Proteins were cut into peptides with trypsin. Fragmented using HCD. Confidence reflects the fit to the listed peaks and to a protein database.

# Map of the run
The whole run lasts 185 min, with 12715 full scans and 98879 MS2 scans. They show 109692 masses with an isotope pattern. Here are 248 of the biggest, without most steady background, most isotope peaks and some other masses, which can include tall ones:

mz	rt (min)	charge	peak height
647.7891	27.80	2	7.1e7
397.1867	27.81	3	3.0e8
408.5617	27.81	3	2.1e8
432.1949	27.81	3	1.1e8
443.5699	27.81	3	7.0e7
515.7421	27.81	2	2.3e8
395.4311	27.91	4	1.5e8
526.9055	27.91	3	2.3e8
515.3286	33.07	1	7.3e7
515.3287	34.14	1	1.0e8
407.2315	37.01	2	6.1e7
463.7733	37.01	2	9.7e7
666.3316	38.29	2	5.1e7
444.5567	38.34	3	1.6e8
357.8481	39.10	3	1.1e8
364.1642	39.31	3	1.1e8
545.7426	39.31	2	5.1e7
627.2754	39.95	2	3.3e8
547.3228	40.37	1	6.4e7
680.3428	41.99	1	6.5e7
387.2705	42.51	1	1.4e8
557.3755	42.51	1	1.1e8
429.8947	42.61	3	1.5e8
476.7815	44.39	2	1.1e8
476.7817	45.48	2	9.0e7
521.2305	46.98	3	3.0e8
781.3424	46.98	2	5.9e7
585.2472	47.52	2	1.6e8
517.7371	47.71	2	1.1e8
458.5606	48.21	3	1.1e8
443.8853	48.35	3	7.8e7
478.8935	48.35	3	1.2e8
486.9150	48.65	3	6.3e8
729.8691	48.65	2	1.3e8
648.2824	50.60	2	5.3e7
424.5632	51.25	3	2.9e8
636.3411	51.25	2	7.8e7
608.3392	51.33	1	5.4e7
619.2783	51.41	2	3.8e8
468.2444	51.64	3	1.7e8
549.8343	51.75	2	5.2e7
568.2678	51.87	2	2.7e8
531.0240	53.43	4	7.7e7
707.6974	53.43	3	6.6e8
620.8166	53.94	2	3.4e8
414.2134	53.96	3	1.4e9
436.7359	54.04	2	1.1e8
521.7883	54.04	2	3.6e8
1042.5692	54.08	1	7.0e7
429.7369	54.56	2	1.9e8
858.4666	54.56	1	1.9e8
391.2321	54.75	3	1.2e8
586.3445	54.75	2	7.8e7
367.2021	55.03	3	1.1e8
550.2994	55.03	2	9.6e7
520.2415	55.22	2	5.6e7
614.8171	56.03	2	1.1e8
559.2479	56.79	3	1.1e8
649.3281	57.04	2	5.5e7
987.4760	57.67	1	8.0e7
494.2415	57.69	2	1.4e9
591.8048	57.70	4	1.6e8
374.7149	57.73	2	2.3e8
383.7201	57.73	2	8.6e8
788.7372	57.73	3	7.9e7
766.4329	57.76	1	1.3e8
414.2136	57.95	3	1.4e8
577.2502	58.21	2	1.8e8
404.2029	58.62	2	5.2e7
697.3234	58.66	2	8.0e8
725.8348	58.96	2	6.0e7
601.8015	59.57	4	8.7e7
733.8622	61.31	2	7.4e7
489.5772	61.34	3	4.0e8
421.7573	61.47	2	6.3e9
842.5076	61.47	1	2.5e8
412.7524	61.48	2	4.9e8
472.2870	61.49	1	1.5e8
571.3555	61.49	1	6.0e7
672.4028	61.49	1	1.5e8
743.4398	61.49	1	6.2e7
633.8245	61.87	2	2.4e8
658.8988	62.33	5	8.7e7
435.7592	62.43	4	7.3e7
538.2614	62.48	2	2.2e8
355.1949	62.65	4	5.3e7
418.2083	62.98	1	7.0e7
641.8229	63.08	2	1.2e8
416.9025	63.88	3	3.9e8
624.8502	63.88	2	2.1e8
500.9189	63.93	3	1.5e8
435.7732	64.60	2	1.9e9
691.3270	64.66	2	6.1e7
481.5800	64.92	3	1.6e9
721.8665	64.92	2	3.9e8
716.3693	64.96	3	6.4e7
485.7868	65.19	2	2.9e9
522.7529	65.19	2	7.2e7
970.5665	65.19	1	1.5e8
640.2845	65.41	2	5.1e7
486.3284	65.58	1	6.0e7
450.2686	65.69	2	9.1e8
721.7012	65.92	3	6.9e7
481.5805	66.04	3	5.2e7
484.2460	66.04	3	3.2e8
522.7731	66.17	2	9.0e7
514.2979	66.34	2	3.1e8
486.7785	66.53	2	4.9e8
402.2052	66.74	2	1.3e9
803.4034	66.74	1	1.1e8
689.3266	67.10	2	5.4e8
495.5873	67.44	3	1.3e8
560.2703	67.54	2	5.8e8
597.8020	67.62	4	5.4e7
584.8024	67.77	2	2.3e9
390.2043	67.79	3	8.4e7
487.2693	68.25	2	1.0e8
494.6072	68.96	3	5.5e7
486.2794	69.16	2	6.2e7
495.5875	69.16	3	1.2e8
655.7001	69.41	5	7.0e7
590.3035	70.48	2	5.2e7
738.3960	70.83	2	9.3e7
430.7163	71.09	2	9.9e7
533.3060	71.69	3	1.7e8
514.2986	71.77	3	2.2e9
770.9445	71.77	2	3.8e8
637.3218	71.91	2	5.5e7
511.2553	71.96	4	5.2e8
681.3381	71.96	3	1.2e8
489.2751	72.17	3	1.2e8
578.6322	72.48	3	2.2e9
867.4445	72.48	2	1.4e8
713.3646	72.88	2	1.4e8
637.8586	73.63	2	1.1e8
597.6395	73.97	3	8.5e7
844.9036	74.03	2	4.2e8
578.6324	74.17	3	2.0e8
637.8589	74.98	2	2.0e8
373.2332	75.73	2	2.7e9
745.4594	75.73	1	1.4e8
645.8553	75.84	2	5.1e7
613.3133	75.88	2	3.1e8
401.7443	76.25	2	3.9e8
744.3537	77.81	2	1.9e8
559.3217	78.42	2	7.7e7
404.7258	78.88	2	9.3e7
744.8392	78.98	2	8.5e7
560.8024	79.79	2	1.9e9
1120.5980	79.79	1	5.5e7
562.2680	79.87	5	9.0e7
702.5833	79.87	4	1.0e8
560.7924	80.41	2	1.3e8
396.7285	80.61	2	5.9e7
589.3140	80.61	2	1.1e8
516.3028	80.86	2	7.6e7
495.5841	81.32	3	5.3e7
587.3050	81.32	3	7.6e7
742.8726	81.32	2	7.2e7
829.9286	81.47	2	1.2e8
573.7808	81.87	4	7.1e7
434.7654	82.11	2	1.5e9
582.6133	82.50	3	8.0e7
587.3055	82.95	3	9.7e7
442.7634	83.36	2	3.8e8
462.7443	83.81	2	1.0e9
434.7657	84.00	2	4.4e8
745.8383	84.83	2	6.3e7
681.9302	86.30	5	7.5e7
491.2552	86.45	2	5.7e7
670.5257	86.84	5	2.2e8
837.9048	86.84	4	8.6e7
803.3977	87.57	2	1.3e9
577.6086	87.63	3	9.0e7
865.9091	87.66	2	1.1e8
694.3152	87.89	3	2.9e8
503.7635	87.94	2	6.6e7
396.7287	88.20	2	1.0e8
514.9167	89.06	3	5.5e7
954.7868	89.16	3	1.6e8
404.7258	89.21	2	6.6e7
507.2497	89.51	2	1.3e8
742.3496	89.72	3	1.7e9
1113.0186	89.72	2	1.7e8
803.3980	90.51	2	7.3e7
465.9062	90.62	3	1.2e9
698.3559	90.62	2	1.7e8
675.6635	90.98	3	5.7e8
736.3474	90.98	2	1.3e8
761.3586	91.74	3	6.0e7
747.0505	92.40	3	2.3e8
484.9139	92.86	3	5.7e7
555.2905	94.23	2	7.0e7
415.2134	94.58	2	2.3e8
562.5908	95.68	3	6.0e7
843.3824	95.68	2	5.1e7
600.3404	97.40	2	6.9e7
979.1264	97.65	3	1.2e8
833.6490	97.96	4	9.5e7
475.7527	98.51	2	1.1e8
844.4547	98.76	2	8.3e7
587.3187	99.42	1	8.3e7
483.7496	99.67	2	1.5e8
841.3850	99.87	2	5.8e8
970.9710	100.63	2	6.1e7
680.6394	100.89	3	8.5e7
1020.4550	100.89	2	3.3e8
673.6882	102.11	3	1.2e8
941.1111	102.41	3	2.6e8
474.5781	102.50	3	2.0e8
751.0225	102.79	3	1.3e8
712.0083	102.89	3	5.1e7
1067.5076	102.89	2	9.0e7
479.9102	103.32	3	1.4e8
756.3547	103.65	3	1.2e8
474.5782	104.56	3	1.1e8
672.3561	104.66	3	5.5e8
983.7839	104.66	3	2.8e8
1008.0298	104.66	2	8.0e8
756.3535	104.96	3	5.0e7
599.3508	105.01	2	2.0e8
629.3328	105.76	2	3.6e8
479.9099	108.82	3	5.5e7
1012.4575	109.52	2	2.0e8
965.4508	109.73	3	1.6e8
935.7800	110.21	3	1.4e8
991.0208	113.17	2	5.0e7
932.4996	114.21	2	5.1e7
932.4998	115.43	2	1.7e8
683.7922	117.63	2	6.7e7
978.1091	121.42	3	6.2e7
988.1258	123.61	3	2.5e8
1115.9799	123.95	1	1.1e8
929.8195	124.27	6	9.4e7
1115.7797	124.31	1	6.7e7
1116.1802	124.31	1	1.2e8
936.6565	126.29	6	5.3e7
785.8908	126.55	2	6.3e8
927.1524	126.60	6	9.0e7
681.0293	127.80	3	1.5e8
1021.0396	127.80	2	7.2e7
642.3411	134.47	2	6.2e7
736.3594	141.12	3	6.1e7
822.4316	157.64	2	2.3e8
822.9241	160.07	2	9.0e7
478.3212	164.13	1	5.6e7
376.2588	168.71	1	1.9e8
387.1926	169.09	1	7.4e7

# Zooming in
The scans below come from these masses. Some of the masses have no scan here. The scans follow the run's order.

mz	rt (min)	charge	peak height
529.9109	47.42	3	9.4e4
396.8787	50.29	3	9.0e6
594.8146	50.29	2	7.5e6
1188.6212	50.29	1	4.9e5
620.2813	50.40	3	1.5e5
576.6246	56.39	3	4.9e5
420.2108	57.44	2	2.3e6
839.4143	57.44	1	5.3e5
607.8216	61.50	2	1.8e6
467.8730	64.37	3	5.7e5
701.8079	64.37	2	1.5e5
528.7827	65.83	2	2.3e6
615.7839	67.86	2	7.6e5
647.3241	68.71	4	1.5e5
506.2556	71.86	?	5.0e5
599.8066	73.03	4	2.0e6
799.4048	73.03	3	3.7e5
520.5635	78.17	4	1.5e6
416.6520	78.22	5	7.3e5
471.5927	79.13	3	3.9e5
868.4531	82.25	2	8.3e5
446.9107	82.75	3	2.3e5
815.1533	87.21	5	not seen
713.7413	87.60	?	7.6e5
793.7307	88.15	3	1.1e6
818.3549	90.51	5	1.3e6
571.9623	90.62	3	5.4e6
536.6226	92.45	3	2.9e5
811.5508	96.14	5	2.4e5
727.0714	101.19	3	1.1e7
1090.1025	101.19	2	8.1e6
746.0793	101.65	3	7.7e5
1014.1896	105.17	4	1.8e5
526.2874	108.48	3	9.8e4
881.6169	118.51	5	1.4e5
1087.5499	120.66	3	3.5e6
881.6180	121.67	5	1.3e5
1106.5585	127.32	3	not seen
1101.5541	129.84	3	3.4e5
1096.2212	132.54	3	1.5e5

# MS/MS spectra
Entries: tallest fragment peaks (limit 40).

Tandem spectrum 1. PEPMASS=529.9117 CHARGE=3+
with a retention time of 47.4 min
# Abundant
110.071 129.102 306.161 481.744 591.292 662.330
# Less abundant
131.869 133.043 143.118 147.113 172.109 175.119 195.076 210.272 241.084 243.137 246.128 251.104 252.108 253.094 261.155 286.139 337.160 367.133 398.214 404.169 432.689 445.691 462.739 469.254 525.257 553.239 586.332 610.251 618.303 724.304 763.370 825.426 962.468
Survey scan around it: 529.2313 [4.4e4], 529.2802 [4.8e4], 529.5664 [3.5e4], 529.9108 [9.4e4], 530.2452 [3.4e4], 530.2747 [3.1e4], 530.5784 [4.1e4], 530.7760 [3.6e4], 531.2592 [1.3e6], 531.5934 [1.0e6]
What each peak is: [(110.071, "imm(H)"), (306.161, "y2"), (662.330, "y6"), (591.292, "y5"), (175.119, "y1"), (337.160, "b3"), (286.139, "internal GLD"), (724.304, "b7"), (610.251, "b6"), (763.370, "y7"), (172.109, "a2"), (553.239, "b5"), (404.169, "b8-H2O(2+)")]
Likeliest peptide: [Carbamidomethyl]-AAHSEGNTTAGLDMR
Est. probability: 0.60
Also possible: AAH[Carbamidomethyl]SEGNTTAGLDMR - 0.10; something unlisted - 0.30

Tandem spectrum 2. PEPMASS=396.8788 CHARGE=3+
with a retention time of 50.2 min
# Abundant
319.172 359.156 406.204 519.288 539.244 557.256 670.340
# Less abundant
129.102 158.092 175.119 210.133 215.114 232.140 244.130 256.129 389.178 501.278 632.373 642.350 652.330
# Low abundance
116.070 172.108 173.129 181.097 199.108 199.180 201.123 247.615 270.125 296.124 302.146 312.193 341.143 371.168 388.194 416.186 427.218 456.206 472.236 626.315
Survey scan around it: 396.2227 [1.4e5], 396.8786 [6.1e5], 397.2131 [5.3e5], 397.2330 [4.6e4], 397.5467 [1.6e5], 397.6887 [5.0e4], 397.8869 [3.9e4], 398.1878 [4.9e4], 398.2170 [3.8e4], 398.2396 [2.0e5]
What each peak is: [(406.204, "y4"), (519.288, "y5"), (670.340, "b6"), (539.244, "b5-H2O"), (359.156, "b3"), (319.172, "y3"), (557.256, "b5"), (175.119, "y1"), (158.092, "y1-NH3"), (501.278, "y5-H2O"), (632.373, "y6"), (215.114, "y2-NH3"), (232.140, "y2"), (652.330, "b6-H2O"), (244.130, "b2"), (389.178, "y4-NH3"), (302.146, "y3-NH3"), (341.143, "b3-H2O"), (270.125, "b5-H2O(2+)"), (388.194, "y4-H2O"), (427.218, "b8-NH3(2+)"), (456.206, "b4"), (181.097, "internal PT-H2O"), (312.193, "internal PTL"), (173.129, "internal LS-CO"), (199.108, "internal PT"), (201.123, "internal LS")]
Likeliest peptide: KDDPTLLSSGR
Est. probability: 0.99

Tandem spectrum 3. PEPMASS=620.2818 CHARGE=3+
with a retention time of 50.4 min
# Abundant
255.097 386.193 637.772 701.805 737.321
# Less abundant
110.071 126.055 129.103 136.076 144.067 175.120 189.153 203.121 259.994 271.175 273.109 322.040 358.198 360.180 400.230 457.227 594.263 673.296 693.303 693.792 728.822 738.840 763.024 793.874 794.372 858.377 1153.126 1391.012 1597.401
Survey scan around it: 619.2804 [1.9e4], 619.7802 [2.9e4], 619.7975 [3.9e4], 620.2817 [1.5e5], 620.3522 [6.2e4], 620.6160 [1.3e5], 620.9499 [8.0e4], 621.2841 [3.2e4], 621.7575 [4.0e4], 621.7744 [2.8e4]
What each peak is: [(701.805, "y13(2+)"), (255.097, "b2-H2O"), (737.321, "y14(2+)"), (637.772, "y11(2+)"), (386.193, "b3"), (273.109, "b2"), (693.303, "y13-NH3(2+)"), (794.372, "y15(2+) iso1"), (358.198, "a3"), (673.296, "y12(2+)"), (793.874, "y15(2+)"), (728.822, "y14-NH3(2+)"), (175.120, "y1"), (400.230, "y4"), (110.071, "imm(H)"), (594.263, "y10(2+)"), (858.377, "y16(2+)"), (457.227, "b4"), (144.067, "b1")]
Likeliest peptide: [Acetyl]-TELAGASSSC[Carbamidomethyl]C[Carbamidomethyl]HRPAGR
Est. probability: 0.99

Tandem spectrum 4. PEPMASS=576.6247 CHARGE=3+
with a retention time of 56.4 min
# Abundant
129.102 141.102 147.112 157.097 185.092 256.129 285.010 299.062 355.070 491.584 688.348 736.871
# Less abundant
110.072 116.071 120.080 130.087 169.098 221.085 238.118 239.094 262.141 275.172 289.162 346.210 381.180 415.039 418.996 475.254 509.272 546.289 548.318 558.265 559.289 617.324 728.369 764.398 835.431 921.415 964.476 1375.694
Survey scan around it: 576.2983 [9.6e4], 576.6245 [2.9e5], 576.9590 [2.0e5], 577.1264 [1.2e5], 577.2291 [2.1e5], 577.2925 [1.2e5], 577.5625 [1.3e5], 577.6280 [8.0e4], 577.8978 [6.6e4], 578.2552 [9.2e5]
What each peak is: [(736.871, "y14(2+)"), (185.092, "b2"), (157.097, "a2"), (688.348, "y13(2+)"), (129.102, "y1-H2O"), (256.129, "b3"), (141.102, "internal PA-CO"), (491.584, "y14(3+)"), (147.112, "y1"), (169.098, "internal PA"), (238.118, "b3-H2O"), (617.324, "y6"), (120.080, "imm(F)"), (546.289, "y5"), (764.398, "b8"), (835.431, "y8"), (381.180, "internal PPAD"), (964.476, "b10"), (1375.694, "y13"), (346.210, "y3"), (275.172, "y2"), (728.369, "y14-NH3(2+)"), (130.087, "y1-NH3"), (475.254, "y4"), (509.272, "internal PPADK")]
Likeliest peptide: SPAPPADKEAFAAEAQK
Est. probability: 0.99

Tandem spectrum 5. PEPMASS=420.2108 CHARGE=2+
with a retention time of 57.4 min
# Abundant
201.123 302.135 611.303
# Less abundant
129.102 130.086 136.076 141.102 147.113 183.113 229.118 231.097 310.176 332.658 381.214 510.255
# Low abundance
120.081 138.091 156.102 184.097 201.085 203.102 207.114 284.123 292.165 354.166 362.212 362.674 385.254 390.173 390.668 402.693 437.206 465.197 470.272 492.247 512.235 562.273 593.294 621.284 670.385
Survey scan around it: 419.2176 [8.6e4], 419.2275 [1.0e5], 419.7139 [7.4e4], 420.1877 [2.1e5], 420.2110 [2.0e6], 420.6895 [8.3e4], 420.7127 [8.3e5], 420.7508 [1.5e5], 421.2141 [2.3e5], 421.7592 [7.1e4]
What each peak is: [(201.123, "a2"), (611.303, "y5"), (302.135, "internal TEA"), (147.113, "y1"), (310.176, "y2"), (381.214, "y3"), (231.097, "internal TE"), (129.102, "y1-H2O"), (136.076, "imm(Y)"), (510.255, "y4"), (229.118, "b2"), (130.086, "y1-NH3"), (492.247, "y4-H2O"), (203.102, "internal TE-CO"), (292.165, "y2-H2O"), (284.123, "internal TEA-H2O"), (201.085, "internal EA"), (465.197, "internal TEAY"), (593.294, "y5-H2O"), (512.235, "b5-H2O")]
Likeliest peptide: DLTEAYK
Est. probability: 0.99

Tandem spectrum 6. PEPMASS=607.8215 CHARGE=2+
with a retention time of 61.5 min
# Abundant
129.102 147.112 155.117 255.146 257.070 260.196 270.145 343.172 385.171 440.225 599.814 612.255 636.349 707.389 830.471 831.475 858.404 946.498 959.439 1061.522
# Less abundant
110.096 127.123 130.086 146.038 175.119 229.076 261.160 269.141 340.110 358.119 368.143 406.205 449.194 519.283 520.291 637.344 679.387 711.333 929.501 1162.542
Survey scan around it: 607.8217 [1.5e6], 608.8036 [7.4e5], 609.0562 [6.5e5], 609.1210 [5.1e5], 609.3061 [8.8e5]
What each peak is: [(440.225, "b8-NH3(2+)"), (830.471, "y8"), (385.171, "b3"), (155.117, "b1"), (270.145, "b2"), (368.143, "b3-NH3"), (127.123, "a1"), (175.119, "y1"), (406.205, "y4"), (519.283, "y5")]
Likeliest peptide: [Delta:H(2)C(2)]-KDDPTLLSSGR
Est. probability: 0.40
Also possible: something unlisted - 0.60

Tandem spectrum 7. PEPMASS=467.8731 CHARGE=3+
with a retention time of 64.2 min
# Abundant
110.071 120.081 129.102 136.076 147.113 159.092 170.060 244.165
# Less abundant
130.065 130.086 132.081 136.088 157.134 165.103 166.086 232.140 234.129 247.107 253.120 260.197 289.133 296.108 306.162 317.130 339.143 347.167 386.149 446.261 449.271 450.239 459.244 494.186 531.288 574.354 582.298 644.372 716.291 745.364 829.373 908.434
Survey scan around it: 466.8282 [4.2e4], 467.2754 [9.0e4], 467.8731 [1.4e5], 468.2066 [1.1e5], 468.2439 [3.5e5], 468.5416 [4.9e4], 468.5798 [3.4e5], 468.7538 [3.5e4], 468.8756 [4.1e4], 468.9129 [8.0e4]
What each peak is: [(136.076, "imm(Y)"), (129.102, "y1-H2O"), (159.092, "imm(W)"), (244.165, "y2"), (120.081, "imm(F)"), (110.071, "imm(H)"), (147.113, "y1"), (130.086, "y1-NH3"), (582.298, "y5"), (306.162, "a2"), (745.364, "y6"), (494.186, "b3"), (908.434, "y7"), (339.143, "internal NSH"), (450.239, "y4-H2O")]
Likeliest peptide: WFC[Carbamidomethyl]YYNSHPK
Est. probability: 0.99

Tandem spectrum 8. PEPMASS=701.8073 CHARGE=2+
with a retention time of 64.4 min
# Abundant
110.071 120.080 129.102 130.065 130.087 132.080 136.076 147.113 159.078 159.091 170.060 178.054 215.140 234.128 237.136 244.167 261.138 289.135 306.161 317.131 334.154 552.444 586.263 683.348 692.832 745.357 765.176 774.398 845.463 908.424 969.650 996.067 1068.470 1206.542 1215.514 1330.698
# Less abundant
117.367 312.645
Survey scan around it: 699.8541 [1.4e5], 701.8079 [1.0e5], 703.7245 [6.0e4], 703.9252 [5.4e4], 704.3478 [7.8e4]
What each peak is: [(159.091, "imm(W)"), (1068.470, "y8"), (306.161, "a2"), (110.071, "imm(H)"), (129.102, "y1-H2O"), (244.167, "y2"), (147.113, "y1"), (908.424, "y7"), (136.076, "imm(Y)"), (120.080, "imm(F)"), (334.154, "b2"), (745.357, "y6"), (130.087, "y1-NH3"), (1215.514, "y9")]
Likeliest peptide: WFC[Carbamidomethyl]YYNSHPK picked at isotope +1
Est. probability: 0.99

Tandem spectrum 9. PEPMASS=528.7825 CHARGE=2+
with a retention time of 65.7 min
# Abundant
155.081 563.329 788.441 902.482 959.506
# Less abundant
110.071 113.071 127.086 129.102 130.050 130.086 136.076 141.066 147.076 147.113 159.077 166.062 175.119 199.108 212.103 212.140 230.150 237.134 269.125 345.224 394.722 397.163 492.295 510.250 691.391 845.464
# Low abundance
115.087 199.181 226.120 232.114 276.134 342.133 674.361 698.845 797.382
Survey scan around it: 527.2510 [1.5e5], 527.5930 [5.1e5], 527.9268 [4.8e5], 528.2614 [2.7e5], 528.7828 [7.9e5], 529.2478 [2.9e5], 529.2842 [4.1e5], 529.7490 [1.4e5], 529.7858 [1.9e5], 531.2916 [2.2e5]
What each peak is: [(959.506, "y10"), (902.482, "y9"), (155.081, "b2"), (788.441, "y7"), (563.329, "y5"), (212.103, "b3"), (127.086, "a2"), (845.464, "y8"), (269.125, "b4"), (492.295, "y4"), (175.119, "y1"), (394.722, "y7(2+)"), (345.224, "y3"), (691.391, "y6"), (674.361, "y6-NH3"), (226.120, "internal PQ"), (276.134, "internal AFG")]
Likeliest peptide: PGGGPQAFGIR
Est. probability: 0.99

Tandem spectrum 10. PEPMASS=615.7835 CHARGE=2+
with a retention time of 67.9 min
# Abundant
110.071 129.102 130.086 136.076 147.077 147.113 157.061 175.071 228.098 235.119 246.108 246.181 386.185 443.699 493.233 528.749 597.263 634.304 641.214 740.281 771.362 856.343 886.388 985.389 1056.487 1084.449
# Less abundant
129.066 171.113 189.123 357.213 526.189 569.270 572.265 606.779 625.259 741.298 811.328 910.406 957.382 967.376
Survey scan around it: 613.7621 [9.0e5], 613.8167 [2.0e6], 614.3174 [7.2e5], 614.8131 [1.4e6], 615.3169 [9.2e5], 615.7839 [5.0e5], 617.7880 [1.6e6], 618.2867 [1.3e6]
What each peak is: [(147.113, "y1"), (985.389, "b10"), (228.098, "b3-H2O"), (130.086, "y1-NH3"), (110.071, "imm(H)"), (886.388, "y8"), (129.102, "y1-H2O"), (771.362, "y7"), (634.304, "y6"), (246.181, "y2"), (246.108, "b3"), (856.343, "b9"), (175.071, "b2"), (157.061, "b2-H2O"), (1056.487, "y10"), (528.749, "y10(2+)"), (147.077, "a2"), (1084.449, "b11"), (443.699, "y8(2+)"), (386.185, "y7(2+)"), (597.263, "b6"), (493.233, "y9(2+)"), (569.270, "a6"), (572.265, "y11(2+)"), (967.376, "b10-H2O"), (606.779, "prec-H2O(2+)"), (171.113, "internal AV"), (357.213, "y3-H2O")]
Likeliest peptide: SSAVDHGSDEVK
Est. probability: 0.99

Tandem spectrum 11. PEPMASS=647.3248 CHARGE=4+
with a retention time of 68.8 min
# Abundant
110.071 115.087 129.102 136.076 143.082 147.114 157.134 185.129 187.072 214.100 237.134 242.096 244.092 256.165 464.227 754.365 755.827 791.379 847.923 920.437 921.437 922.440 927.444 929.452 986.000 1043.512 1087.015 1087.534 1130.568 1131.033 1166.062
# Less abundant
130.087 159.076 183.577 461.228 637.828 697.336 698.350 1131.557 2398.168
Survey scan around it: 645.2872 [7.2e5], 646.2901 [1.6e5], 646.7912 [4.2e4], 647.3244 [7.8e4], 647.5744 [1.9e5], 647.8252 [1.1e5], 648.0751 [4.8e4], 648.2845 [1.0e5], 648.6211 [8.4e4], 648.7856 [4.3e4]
What each peak is: [(185.129, "b2"), (157.134, "a2"), (929.452, "y17(2+)"), (110.071, "imm(H)"), (143.082, "internal AA"), (115.087, "internal AA-CO"), (920.437, "y17-H2O(2+)"), (986.000, "y18(2+)"), (927.444, "y9"), (1087.015, "y20(2+)"), (847.923, "y16(2+)"), (256.165, "b3"), (136.076, "imm(Y)"), (1043.512, "y19(2+)"), (791.379, "y15(2+)"), (1166.062, "y22(2+)"), (464.227, "y9(2+)"), (159.076, "internal AS")]
Likeliest peptide: IAAASSDLYLRPGSEQPGRPGSHGY
Est. probability: 0.90

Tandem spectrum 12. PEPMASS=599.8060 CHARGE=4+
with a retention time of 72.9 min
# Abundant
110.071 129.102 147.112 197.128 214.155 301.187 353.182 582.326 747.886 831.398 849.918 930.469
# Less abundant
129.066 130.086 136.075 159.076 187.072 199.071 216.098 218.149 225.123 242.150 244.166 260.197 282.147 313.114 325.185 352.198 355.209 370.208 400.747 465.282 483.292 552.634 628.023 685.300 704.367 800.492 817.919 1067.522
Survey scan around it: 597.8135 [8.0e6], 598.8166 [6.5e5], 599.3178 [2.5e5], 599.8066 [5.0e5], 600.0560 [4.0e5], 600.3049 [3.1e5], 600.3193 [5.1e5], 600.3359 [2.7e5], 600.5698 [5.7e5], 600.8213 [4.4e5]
What each peak is: [(831.398, "y7"), (110.071, "imm(H)"), (197.128, "internal VP"), (147.112, "y1"), (214.155, "a2"), (747.886, "y13(2+)"), (129.102, "y1-H2O"), (849.918, "y15(2+)"), (353.182, "b4-NH3"), (930.469, "y8"), (1067.522, "y9"), (136.075, "imm(Y)"), (352.198, "b4-H2O"), (129.066, "internal GA"), (282.147, "b3-NH3"), (370.208, "b4"), (218.149, "y2"), (817.919, "y15-CH4SO(2+)"), (465.282, "b5-H2O"), (242.150, "b2"), (355.209, "y3"), (216.098, "internal SQ"), (130.086, "y1-NH3"), (225.123, "b2-NH3"), (483.292, "b5"), (704.367, "y12(2+)")]
Likeliest peptide: QIGAISQGM[Oxidation]SVQLHVPYSEHAK
Est. probability: 0.99

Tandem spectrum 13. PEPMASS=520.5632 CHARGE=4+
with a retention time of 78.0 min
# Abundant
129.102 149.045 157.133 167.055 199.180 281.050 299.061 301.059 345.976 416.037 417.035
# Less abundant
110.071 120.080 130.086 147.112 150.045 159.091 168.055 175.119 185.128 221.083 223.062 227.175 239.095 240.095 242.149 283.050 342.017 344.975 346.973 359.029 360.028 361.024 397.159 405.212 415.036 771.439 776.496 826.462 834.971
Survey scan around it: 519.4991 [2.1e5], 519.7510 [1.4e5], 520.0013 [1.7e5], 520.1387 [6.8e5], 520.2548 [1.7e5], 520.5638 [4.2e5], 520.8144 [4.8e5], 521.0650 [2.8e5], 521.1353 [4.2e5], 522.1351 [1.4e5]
What each peak is: [(199.180, "a2"), (129.102, "y1-H2O"), (110.071, "imm(H)"), (826.462, "y13-NH3(2+)"), (147.112, "y1"), (227.175, "b2"), (834.971, "y13(2+)"), (120.080, "imm(F)"), (776.496, "y6"), (130.086, "y1-NH3")]
Likeliest peptide: LLALQEEKHQLFLQLKK
Est. probability: 0.90

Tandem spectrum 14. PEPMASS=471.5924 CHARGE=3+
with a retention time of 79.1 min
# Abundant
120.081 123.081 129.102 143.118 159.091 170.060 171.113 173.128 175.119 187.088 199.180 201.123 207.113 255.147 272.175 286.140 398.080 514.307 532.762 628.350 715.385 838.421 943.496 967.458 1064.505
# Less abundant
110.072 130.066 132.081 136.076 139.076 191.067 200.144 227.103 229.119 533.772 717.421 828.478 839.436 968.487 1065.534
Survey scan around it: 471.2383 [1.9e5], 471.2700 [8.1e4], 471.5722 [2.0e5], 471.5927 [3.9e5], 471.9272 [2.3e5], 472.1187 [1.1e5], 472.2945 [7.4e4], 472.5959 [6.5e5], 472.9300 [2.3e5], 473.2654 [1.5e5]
What each peak is: [(272.175, "y2"), (715.385, "y6"), (159.091, "imm(W)"), (255.147, "y2-NH3"), (514.307, "y4"), (628.350, "y5"), (286.140, "internal GLD"), (943.496, "y8"), (175.119, "y1"), (828.478, "y7")]
Likeliest peptide: WIGLDLSNGK[Carbamidomethyl]PR
Est. probability: 0.75
Also possible: something unlisted - 0.25

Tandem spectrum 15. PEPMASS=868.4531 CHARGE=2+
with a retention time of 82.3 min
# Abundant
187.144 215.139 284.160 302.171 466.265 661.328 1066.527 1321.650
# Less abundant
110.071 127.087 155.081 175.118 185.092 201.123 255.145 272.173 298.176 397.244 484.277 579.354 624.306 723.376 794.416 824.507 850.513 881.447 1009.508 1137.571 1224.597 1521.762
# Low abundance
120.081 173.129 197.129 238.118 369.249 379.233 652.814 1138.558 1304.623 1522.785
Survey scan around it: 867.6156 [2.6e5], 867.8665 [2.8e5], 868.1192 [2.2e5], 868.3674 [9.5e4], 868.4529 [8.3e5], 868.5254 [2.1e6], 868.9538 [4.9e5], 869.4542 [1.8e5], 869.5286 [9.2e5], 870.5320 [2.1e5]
What each peak is: [(1321.650, "y13"), (284.160, "b3-H2O"), (661.328, "y13(2+)"), (187.144, "a2"), (215.139, "b2"), (302.171, "b3"), (1066.527, "y10"), (1224.597, "y12"), (881.447, "y8"), (397.244, "b4-H2O"), (1137.571, "y11"), (624.306, "y5"), (1521.762, "y15"), (794.416, "y7"), (185.092, "internal PS"), (298.176, "internal SLP"), (175.118, "y1"), (1009.508, "y9"), (723.376, "y6"), (201.123, "internal IS"), (197.129, "b2-H2O"), (173.129, "internal IS-CO"), (652.814, "y13-NH3(2+)"), (1304.623, "y13-NH3")]
Likeliest peptide: TISLPSAGQSAVYQASR
Est. probability: 0.99

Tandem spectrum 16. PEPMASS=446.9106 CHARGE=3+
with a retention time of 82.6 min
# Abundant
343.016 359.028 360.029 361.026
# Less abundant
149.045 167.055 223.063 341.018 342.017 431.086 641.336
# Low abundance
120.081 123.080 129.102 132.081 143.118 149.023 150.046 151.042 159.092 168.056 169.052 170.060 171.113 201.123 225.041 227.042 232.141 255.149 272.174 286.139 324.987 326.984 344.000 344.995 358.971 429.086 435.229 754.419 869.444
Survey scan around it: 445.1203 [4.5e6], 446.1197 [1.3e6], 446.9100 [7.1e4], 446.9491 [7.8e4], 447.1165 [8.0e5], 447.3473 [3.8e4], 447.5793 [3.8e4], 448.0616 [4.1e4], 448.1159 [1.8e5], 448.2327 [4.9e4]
What each peak is: [(641.336, "y6"), (869.444, "y8"), (272.174, "y2"), (159.092, "imm(W)"), (754.419, "y7"), (255.149, "y2-NH3"), (435.229, "y8(2+)")]
Likeliest peptide: WIGLDLSN[Ammonia-loss]GKPR
Est. probability: 0.35
Also possible: something unlisted - 0.65

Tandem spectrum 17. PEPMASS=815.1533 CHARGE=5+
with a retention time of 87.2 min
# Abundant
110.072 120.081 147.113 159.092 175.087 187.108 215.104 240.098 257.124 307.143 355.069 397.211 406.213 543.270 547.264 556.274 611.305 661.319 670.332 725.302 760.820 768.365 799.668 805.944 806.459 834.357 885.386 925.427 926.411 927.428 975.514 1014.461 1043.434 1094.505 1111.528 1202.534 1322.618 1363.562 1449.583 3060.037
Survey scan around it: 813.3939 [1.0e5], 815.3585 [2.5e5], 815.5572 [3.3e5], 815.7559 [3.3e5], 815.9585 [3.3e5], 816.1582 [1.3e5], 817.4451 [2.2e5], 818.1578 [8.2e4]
What each peak is: [(661.319, "b12-H2O(2+)"), (120.081, "imm(F)"), (926.411, "b8-NH3"), (397.211, "internal PALD"), (768.365, "b14-H2O(2+)"), (240.098, "b2-NH3"), (1094.505, "b10-NH3"), (547.264, "b10-H2O(2+)"), (110.072, "imm(H)"), (670.332, "b12(2+)"), (215.104, "internal DV"), (187.108, "internal DV-CO"), (1111.528, "b10"), (556.274, "b10(2+)"), (257.124, "b2"), (611.305, "internal PALDVD"), (925.427, "b8-H2O"), (159.092, "imm(W)"), (1322.618, "b12-NH3")]
Likeliest peptide: QQFPFHSAPALDVDWQN[Deamidated]NMTFASC[Carbamidomethyl]STDMC[Carbamidomethyl]IHVC[Carbamidomethyl]R
Est. probability: 0.25
Also possible: QQFPFHSAPALDVDWQNN[Deamidated]MTFASC[Carbamidomethyl]STDMC[Carbamidomethyl]IHVC[Carbamidomethyl]R - 0.20; QQFPFHSAPALDVDWQ[Deamidated]NNMTFASC[Carbamidomethyl]STDMC[Carbamidomethyl]IHVC[Carbamidomethyl]R - 0.05; QQFPFHSAPALDVDWQNNMTFASC[Carbamidomethyl]STDMC[Carbamidomethyl]IHVC[Carbamidomethyl]R picked at isotope +1 - 0.05; something unlisted - 0.45

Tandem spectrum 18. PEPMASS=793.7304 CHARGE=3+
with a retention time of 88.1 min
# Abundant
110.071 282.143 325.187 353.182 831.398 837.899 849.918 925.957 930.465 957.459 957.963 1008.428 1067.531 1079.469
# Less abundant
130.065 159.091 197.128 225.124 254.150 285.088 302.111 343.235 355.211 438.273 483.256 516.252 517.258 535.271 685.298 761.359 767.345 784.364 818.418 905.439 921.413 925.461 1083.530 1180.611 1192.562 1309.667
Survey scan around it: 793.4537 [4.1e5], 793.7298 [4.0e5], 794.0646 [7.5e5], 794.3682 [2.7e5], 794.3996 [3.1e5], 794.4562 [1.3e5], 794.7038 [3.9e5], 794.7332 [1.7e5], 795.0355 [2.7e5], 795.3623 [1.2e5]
Compared with scan 12, the neutral mass is about 17.03 Da lighter. Shared peaks include that scan's y3, y7, y8, y9 and y15(2+). Moved by the same mass: that scan's b2 to 225.124, b4 to 353.182.
What each peak is: [(831.398, "y7"), (353.182, "b4"), (325.187, "a4"), (282.143, "b3"), (957.963, "y17(2+) iso1"), (957.459, "y17(2+)"), (1067.531, "y9"), (930.465, "y8"), (110.071, "imm(H)"), (925.957, "y17-CH4SO(2+) iso1"), (849.918, "y15(2+)"), (925.461, "y17-CH4SO(2+)"), (225.124, "b2"), (905.439, "y16-NH3(2+)"), (355.211, "y3"), (254.150, "a3"), (1180.611, "y10"), (197.128, "a2"), (685.298, "internal PYSEHA")]
Likeliest peptide: [Gln->pyro-Glu]-QIGAISQGM[Oxidation]SVQLHVPYSEHAK
Est. probability: 0.90

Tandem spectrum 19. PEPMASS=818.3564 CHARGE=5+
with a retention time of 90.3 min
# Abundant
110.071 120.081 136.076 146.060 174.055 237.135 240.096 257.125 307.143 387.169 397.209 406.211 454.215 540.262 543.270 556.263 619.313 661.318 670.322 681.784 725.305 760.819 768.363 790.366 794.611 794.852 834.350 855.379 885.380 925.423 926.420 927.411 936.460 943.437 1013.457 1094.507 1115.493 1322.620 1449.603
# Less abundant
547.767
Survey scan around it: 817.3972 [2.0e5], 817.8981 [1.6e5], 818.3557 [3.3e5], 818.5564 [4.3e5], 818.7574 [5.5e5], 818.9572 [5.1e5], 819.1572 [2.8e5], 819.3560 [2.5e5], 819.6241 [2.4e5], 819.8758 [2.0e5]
What each peak is: [(120.081, "imm(F)"), (661.318, "b12-H2O(2+)"), (926.420, "b8-NH3"), (397.209, "internal PALD"), (670.322, "b12(2+)"), (768.363, "b14-H2O(2+)"), (1094.507, "b10-NH3"), (240.096, "b2-NH3"), (556.263, "b10(2+)"), (1322.620, "b12-NH3"), (257.125, "b2"), (110.071, "imm(H)"), (237.135, "internal HV"), (943.437, "b8"), (387.169, "b3-NH3"), (855.379, "b7-NH3"), (925.423, "b8-H2O"), (547.767, "b10-NH3(2+)")]
Likeliest peptide: QQFPFHSAPALDVDWQNNMTFASC[Carbamidomethyl]STDM[Oxidation]C[Carbamidomethyl]IHVC[Carbamidomethyl]R picked at isotope +1
Est. probability: 0.40
Also possible: QQFPFHSAPALDVDWQNNM[Oxidation]TFASC[Carbamidomethyl]STDMC[Carbamidomethyl]IHVC[Carbamidomethyl]R picked at isotope +1 - 0.15; something unlisted - 0.45

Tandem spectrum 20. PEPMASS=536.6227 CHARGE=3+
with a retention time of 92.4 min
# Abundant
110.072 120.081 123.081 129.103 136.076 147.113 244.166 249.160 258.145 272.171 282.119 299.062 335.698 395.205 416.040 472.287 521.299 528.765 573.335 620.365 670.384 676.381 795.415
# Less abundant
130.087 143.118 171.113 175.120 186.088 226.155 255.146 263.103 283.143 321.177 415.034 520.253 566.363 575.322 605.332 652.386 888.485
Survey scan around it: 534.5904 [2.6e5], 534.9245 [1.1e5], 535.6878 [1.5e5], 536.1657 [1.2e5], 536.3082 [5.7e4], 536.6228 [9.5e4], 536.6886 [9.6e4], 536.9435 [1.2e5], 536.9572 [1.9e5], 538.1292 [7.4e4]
What each peak is: [(120.081, "imm(F)"), (670.384, "y6"), (282.119, "b2"), (395.205, "b3"), (110.072, "imm(H)"), (573.335, "y5"), (472.287, "y4"), (335.698, "y6(2+)"), (676.381, "b6"), (272.171, "y2"), (263.103, "internal FD"), (652.386, "y6-H2O"), (255.146, "y2-NH3"), (605.332, "b5"), (175.120, "y1")]
Likeliest peptide: [Carbamidomethyl]-SHIPLAFDPTSIPR
Est. probability: 0.50
Also possible: SH[Carbamidomethyl]IPLAFDPTSIPR - 0.20; something unlisted - 0.30

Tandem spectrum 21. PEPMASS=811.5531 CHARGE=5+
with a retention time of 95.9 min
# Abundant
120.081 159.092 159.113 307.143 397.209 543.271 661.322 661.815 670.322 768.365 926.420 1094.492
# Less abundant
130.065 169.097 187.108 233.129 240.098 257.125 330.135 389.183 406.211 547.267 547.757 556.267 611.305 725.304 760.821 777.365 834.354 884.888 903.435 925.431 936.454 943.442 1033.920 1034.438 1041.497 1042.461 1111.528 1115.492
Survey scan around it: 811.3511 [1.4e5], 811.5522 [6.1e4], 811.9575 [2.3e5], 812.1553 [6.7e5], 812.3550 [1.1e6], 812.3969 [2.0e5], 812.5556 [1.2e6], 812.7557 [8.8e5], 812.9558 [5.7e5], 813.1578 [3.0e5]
What each peak is: -
Likeliest peptide: unassigned

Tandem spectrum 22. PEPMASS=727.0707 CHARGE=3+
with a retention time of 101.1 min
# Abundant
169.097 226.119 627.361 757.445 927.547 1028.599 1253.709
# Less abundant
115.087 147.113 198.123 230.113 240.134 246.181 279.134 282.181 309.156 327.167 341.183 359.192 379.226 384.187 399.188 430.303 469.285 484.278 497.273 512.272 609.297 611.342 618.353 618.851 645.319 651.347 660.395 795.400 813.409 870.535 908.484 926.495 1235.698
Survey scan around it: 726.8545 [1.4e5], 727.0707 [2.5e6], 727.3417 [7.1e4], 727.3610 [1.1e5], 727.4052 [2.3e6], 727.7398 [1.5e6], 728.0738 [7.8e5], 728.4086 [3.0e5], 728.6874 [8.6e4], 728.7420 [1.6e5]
What each peak is: [(757.445, "y7"), (226.119, "internal PQ"), (1253.709, "y12"), (1028.599, "y10"), (627.361, "y12(2+)"), (927.547, "y9"), (169.097, "internal PA"), (327.167, "internal PQT"), (512.272, "internal PTEAL"), (379.226, "y7(2+)"), (399.188, "internal PTEA"), (618.851, "y12-NH3(2+)"), (240.134, "b3-H2O"), (497.273, "internal PQTGI"), (359.192, "b4"), (908.484, "b10-H2O"), (282.181, "internal PAL"), (618.353, "y12-H2O(2+)"), (230.113, "internal TQ"), (611.342, "internal PTEALV"), (926.495, "b10"), (384.187, "internal QGTP"), (341.183, "b4-H2O"), (147.113, "y1"), (309.156, "internal PQT-H2O"), (1235.698, "y12-H2O"), (198.123, "internal PQ-CO"), (645.319, "b7"), (246.181, "y2"), (795.400, "b9-H2O"), (870.535, "y8"), (430.303, "y4"), (813.409, "b9"), (660.395, "y6")]
Likeliest peptide: GSITQGTPALPQTGIPTEALVK
Est. probability: 0.99

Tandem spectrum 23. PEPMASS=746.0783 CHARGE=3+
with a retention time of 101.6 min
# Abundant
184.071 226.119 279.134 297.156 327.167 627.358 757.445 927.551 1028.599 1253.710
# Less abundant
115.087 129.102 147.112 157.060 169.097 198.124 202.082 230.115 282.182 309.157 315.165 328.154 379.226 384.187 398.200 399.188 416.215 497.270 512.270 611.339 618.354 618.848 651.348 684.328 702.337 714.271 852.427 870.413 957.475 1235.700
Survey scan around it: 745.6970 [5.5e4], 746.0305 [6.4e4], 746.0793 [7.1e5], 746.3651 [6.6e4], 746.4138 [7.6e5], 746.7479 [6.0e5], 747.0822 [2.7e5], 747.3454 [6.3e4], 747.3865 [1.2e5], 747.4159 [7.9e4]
What each peak is: [(757.445, "y7"), (226.119, "internal PQ"), (1028.599, "y10"), (1253.710, "y12"), (627.358, "y12(2+)"), (927.551, "y9"), (327.167, "internal PQT"), (297.156, "b3-H2O"), (184.071, "b2-H2O"), (512.270, "internal PTEAL"), (202.082, "b2"), (169.097, "internal PA"), (379.226, "y7(2+)"), (618.848, "y12-NH3(2+)"), (702.337, "b7"), (684.328, "b7-H2O"), (399.188, "internal PTEA"), (497.270, "internal PQTGI"), (416.215, "b4"), (618.354, "y12-H2O(2+)"), (147.112, "y1"), (611.339, "internal PTEALV"), (1235.700, "y12-H2O"), (398.200, "b4-H2O"), (198.124, "internal PQ-CO"), (852.427, "b9-H2O"), (129.102, "y1-H2O"), (384.187, "internal QGTP"), (309.157, "internal PQT-H2O"), (282.182, "internal PAL"), (230.115, "internal TQ"), (315.165, "b3")]
Likeliest peptide: [Carbamidomethyl]-GSITQGTPALPQTGIPTEALVK
Est. probability: 0.40
Also possible: something unlisted - 0.60

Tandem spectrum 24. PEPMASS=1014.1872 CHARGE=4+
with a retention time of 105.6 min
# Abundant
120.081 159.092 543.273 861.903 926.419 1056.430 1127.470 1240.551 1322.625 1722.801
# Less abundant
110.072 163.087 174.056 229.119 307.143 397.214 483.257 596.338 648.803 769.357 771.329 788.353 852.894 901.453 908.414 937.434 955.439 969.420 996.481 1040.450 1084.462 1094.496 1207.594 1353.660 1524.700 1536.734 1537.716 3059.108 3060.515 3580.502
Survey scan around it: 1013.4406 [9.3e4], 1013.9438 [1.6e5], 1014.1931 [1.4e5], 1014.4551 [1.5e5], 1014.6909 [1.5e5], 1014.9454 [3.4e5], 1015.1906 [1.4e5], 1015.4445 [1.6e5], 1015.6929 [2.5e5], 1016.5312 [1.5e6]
What each peak is: [(861.903, "b15(2+)"), (1240.551, "b32(3+)"), (159.092, "imm(W)"), (926.419, "b8"), (1322.625, "b12"), (120.081, "imm(F)"), (1722.801, "b15"), (852.894, "b15-H2O(2+)"), (1207.594, "b11"), (908.414, "b8-H2O"), (110.072, "imm(H)"), (1536.734, "b14"), (229.119, "internal LD")]
Likeliest peptide: Q[Ammonia-loss]QFPFHSAPALDVDWQNNMTFASC[Carbamidomethyl]STDMC[Carbamidomethyl]IHVC[Carbamidomethyl]R
Est. probability: 0.20
Also possible: QQ[Ammonia-loss]FPFHSAPALDVDWQNNMTFASC[Carbamidomethyl]STDMC[Carbamidomethyl]IHVC[Carbamidomethyl]R - 0.20; something unlisted - 0.60

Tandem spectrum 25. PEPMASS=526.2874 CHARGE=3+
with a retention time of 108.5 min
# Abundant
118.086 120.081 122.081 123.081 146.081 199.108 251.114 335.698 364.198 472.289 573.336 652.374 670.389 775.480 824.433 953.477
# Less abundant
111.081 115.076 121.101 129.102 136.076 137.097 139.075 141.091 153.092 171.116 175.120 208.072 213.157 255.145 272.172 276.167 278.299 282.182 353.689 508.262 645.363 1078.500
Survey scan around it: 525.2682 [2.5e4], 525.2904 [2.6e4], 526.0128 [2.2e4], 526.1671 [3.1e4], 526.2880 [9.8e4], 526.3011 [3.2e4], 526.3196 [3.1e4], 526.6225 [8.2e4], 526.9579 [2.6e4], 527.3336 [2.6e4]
What each peak is: [(120.081, "imm(F)"), (670.389, "y6"), (364.198, "b3"), (251.114, "b2"), (472.289, "y4"), (573.336, "y5"), (652.374, "y6-H2O"), (199.108, "internal PT"), (335.698, "y6(2+)"), (255.145, "y2-NH3"), (282.182, "internal PLA"), (175.120, "y1"), (272.172, "y2")]
Likeliest peptide: [Delta:H(2)C(2)]-SHIPLAFDPTSIPR
Est. probability: 0.85
Also possible: something unlisted - 0.15

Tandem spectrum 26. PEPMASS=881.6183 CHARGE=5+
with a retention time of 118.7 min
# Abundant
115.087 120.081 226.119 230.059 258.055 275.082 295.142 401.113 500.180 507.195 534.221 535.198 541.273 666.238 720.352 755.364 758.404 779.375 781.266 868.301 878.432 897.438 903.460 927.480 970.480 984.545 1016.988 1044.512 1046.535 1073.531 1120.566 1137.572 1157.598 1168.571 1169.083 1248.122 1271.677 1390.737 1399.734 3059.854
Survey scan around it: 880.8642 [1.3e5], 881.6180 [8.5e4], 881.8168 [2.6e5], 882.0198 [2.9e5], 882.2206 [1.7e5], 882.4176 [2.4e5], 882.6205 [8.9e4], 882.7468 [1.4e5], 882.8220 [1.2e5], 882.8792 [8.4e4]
What each peak is: [(1044.512, "y9"), (120.081, "imm(F)"), (1157.598, "y10"), (868.301, "b7"), (275.082, "b2"), (226.119, "internal PQ"), (897.438, "y8"), (541.273, "y5"), (535.198, "b4"), (507.195, "internal PYMD"), (779.375, "y20(3+)"), (903.460, "y24(3+)"), (1399.734, "y12"), (258.055, "b2-NH3"), (781.266, "b6"), (666.238, "b5"), (1168.571, "y20(2+)")]
Likeliest peptide: C[Carbamidomethyl]NPYMDSPQSIGFQATISAPHM[Oxidation]HAYALELLFDQLHEGAK
Est. probability: 0.90

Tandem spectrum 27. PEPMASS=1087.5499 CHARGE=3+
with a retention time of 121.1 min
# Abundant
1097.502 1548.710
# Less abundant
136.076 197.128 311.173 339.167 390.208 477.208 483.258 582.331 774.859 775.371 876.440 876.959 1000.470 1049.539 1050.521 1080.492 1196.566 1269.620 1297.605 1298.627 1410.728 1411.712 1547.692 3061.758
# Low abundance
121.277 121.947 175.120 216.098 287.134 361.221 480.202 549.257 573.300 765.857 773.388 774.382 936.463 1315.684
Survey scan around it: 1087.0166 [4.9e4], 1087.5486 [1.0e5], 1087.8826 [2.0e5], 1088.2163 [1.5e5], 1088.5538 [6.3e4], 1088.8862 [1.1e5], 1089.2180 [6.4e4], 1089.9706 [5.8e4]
What each peak is: [(1097.502, "y9"), (1297.605, "y11"), (1269.620, "b11"), (483.258, "internal PVTNA"), (1196.566, "y10"), (390.208, "y3"), (876.440, "b16(2+)"), (136.076, "imm(Y)"), (1049.539, "b9"), (197.128, "internal PV"), (1080.492, "y9-NH3"), (175.120, "y1"), (287.134, "internal TNA"), (549.257, "y9(2+)"), (573.300, "b5"), (936.463, "b8"), (216.098, "internal TN"), (773.388, "b7")]
Likeliest peptide: MKEIAEAYLGYPVTNAVITVPAYFNDSQR
Est. probability: 0.90

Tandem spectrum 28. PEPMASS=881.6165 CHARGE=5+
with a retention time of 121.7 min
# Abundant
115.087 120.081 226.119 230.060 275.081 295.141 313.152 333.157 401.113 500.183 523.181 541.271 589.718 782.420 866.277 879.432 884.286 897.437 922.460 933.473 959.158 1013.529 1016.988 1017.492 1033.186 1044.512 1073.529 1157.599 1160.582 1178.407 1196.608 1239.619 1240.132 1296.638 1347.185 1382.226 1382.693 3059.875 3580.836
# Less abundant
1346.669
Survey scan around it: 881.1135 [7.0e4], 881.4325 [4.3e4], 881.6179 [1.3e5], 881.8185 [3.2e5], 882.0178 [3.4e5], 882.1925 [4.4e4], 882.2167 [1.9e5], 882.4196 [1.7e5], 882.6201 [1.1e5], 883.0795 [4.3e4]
Same precursor as scan 26, but 3 min later. A modification may sit on another residue here, which would move the fragments between the two sites. The peaks in common include scan 26's b2, y5, y8, y9 and y10.
What each peak is: [(1044.512, "y9"), (120.081, "imm(F)"), (884.286, "b7"), (275.081, "b2"), (226.119, "internal PQ"), (295.141, "internal SPQ-H2O"), (1160.582, "y20(2+)"), (1157.599, "y10"), (897.437, "y8"), (1382.693, "y12-NH3"), (1239.619, "y22(2+)"), (866.277, "b7-H2O"), (782.420, "y7"), (541.271, "y5"), (1013.529, "y27(3+)"), (313.152, "internal SPQ"), (1178.407, "b10-H2O"), (879.432, "y8-H2O"), (1382.226, "y25(2+)"), (333.157, "internal GFQ"), (1346.669, "y24(2+)")]
Likeliest peptide: C[Carbamidomethyl]NPYM[Oxidation]DSPQSIGFQATISAPHMHAYALELLFDQLHEGAK
Est. probability: 0.90

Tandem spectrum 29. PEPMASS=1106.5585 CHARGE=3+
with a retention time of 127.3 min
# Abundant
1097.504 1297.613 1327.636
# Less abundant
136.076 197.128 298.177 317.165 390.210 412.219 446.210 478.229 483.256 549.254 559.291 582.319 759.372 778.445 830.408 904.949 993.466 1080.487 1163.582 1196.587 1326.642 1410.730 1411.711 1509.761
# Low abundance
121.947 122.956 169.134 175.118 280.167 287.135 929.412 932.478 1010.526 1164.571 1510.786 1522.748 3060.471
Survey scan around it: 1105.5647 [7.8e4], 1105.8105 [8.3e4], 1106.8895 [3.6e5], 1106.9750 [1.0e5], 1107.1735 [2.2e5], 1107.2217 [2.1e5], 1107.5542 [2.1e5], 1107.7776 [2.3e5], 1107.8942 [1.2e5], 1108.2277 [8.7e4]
Against scan 27, this peptide measures about 57.03 Da heavier. The peaks in common include scan 27's y1, y3, y9, y9(2+) and y11. Moved by the same mass, divided by the ion's charge: that scan's b7 to 830.408, b11 to 1326.642, b16(2+) to 904.949.
What each peak is: [(1097.504, "y9"), (1297.613, "y11"), (1327.636, "b11 iso1"), (1326.642, "b11"), (483.256, "internal PVTNA"), (904.949, "b16(2+)"), (993.466, "b8"), (390.210, "y3"), (830.408, "b7"), (759.372, "b6"), (136.076, "imm(Y)"), (1080.487, "y9-NH3"), (1163.582, "b10"), (298.177, "internal PVT"), (1509.761, "y13"), (549.254, "y9(2+)"), (559.291, "b4"), (412.219, "internal PVTN"), (317.165, "b2"), (197.128, "internal PV"), (446.210, "b3"), (287.135, "internal TNA"), (929.412, "y7"), (280.167, "internal PVT-H2O"), (175.118, "y1"), (1522.748, "b13"), (169.134, "internal PV-CO")]
Likeliest peptide: [Carbamidomethyl]-MKEIAEAYLGYPVTNAVITVPAYFNDSQR
Est. probability: 0.60
Also possible: MK[Carbamidomethyl]EIAEAYLGYPVTNAVITVPAYFNDSQR - 0.10; something unlisted - 0.30

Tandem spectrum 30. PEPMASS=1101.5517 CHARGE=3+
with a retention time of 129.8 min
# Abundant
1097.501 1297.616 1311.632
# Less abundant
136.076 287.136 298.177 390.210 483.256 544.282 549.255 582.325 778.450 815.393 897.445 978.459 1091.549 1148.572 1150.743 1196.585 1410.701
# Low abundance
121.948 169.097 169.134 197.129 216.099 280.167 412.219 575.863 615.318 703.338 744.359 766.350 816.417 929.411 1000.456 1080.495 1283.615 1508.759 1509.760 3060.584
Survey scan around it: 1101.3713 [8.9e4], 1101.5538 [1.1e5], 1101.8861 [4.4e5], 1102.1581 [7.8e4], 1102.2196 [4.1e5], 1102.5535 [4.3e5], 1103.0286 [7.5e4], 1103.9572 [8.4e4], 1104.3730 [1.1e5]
Compared with scan 27, this peptide measures about 42.01 Da heavier. The peaks in common include that scan's y3, y9, y9(2+), y10 and y11. Moved by the same mass: scan 27's b5 to 615.318, b7 to 815.393, b8 to 978.459, b9 to 1091.549, b11 to 1311.632.
What each peak is: [(1097.501, "y9"), (1311.632, "b11"), (1297.616, "y11"), (897.445, "b16(2+)"), (483.256, "internal PVTNA"), (1410.701, "y12"), (390.210, "y3"), (1091.549, "b9"), (1196.585, "y10"), (582.325, "internal PVTNAV"), (978.459, "b8"), (549.255, "y9(2+)"), (1148.572, "b10"), (136.076, "imm(Y)"), (298.177, "internal PVT"), (815.393, "b7"), (287.136, "internal TNA"), (544.282, "b4"), (929.411, "y7"), (1509.760, "y13"), (197.129, "internal PV"), (615.318, "b5"), (412.219, "internal PVTN"), (216.099, "b3(2+)"), (280.167, "internal PVT-H2O"), (766.350, "y6"), (1000.456, "y8"), (169.097, "internal PA"), (744.359, "b6"), (169.134, "internal PV-CO")]
Likeliest peptide: [Acetyl]-MKEIAEAYLGYPVTNAVITVPAYFNDSQR
Est. probability: 0.80
Also possible: something unlisted - 0.20

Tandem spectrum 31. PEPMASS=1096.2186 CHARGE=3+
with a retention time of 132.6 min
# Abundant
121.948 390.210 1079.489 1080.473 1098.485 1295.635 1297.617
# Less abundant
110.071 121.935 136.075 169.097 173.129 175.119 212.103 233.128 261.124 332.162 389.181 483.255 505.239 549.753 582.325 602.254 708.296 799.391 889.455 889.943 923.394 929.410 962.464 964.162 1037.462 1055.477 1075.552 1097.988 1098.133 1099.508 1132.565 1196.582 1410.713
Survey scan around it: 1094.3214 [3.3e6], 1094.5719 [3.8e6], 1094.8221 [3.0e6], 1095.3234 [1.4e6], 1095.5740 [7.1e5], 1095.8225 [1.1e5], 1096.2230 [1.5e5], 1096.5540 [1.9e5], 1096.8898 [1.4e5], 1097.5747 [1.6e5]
What each peak is: -
Likeliest peptide: unidentified

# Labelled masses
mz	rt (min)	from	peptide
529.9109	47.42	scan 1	[Carbamidomethyl]-AAHSEGNTTAGLDMR (uncertain)
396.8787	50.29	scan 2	KDDPTLLSSGR
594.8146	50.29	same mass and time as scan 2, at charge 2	KDDPTLLSSGR
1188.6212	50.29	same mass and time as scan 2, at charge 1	KDDPTLLSSGR
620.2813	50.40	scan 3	[Acetyl]-TELAGASSSC[Carbamidomethyl]C[Carbamidomethyl]HRPAGR
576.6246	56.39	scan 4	SPAPPADKEAFAAEAQK
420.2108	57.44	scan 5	DLTEAYK
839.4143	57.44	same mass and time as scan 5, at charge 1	DLTEAYK
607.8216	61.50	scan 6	[Delta:H(2)C(2)]-KDDPTLLSSGR (only a guess)
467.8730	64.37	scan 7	WFC[Carbamidomethyl]YYNSHPK
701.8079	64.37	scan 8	WFC[Carbamidomethyl]YYNSHPK picked at isotope +1
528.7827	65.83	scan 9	PGGGPQAFGIR
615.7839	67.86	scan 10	SSAVDHGSDEVK
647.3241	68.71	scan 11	IAAASSDLYLRPGSEQPGRPGSHGY
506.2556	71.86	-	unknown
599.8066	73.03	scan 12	QIGAISQGM[Oxidation]SVQLHVPYSEHAK
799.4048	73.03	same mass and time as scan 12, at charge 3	QIGAISQGM[Oxidation]SVQLHVPYSEHAK
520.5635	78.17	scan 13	LLALQEEKHQLFLQLKK
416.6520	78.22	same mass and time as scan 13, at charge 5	LLALQEEKHQLFLQLKK
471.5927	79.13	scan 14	WIGLDLSNGK[Carbamidomethyl]PR (uncertain)
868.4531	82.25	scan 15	TISLPSAGQSAVYQASR
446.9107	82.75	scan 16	WIGLDLSN[Ammonia-loss]GKPR (only a guess)
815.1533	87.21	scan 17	QQFPFHSAPALDVDWQN[Deamidated]NMTFASC[Carbamidomethyl]STDMC[Carbamidomethyl]IHVC[Carbamidomethyl]R (only a guess)
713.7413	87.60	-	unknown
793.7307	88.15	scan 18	[Gln->pyro-Glu]-QIGAISQGM[Oxidation]SVQLHVPYSEHAK
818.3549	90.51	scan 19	QQFPFHSAPALDVDWQNNMTFASC[Carbamidomethyl]STDM[Oxidation]C[Carbamidomethyl]IHVC[Carbamidomethyl]R picked at isotope +1 (only a guess)
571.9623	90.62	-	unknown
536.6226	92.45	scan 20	[Carbamidomethyl]-SHIPLAFDPTSIPR (uncertain)
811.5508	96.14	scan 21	unknown
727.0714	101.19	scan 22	GSITQGTPALPQTGIPTEALVK
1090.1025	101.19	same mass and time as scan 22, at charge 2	GSITQGTPALPQTGIPTEALVK
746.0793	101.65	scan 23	[Carbamidomethyl]-GSITQGTPALPQTGIPTEALVK (only a guess)
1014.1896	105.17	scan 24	Q[Ammonia-loss]QFPFHSAPALDVDWQNNMTFASC[Carbamidomethyl]STDMC[Carbamidomethyl]IHVC[Carbamidomethyl]R (only a guess)
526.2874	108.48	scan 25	[Delta:H(2)C(2)]-SHIPLAFDPTSIPR
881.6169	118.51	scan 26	C[Carbamidomethyl]NPYMDSPQSIGFQATISAPHM[Oxidation]HAYALELLFDQLHEGAK
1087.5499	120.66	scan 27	MKEIAEAYLGYPVTNAVITVPAYFNDSQR
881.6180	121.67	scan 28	C[Carbamidomethyl]NPYM[Oxidation]DSPQSIGFQATISAPHMHAYALELLFDQLHEGAK
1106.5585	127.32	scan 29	[Carbamidomethyl]-MKEIAEAYLGYPVTNAVITVPAYFNDSQR (uncertain)
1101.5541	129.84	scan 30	[Acetyl]-MKEIAEAYLGYPVTNAVITVPAYFNDSQR (uncertain)
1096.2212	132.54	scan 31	unknown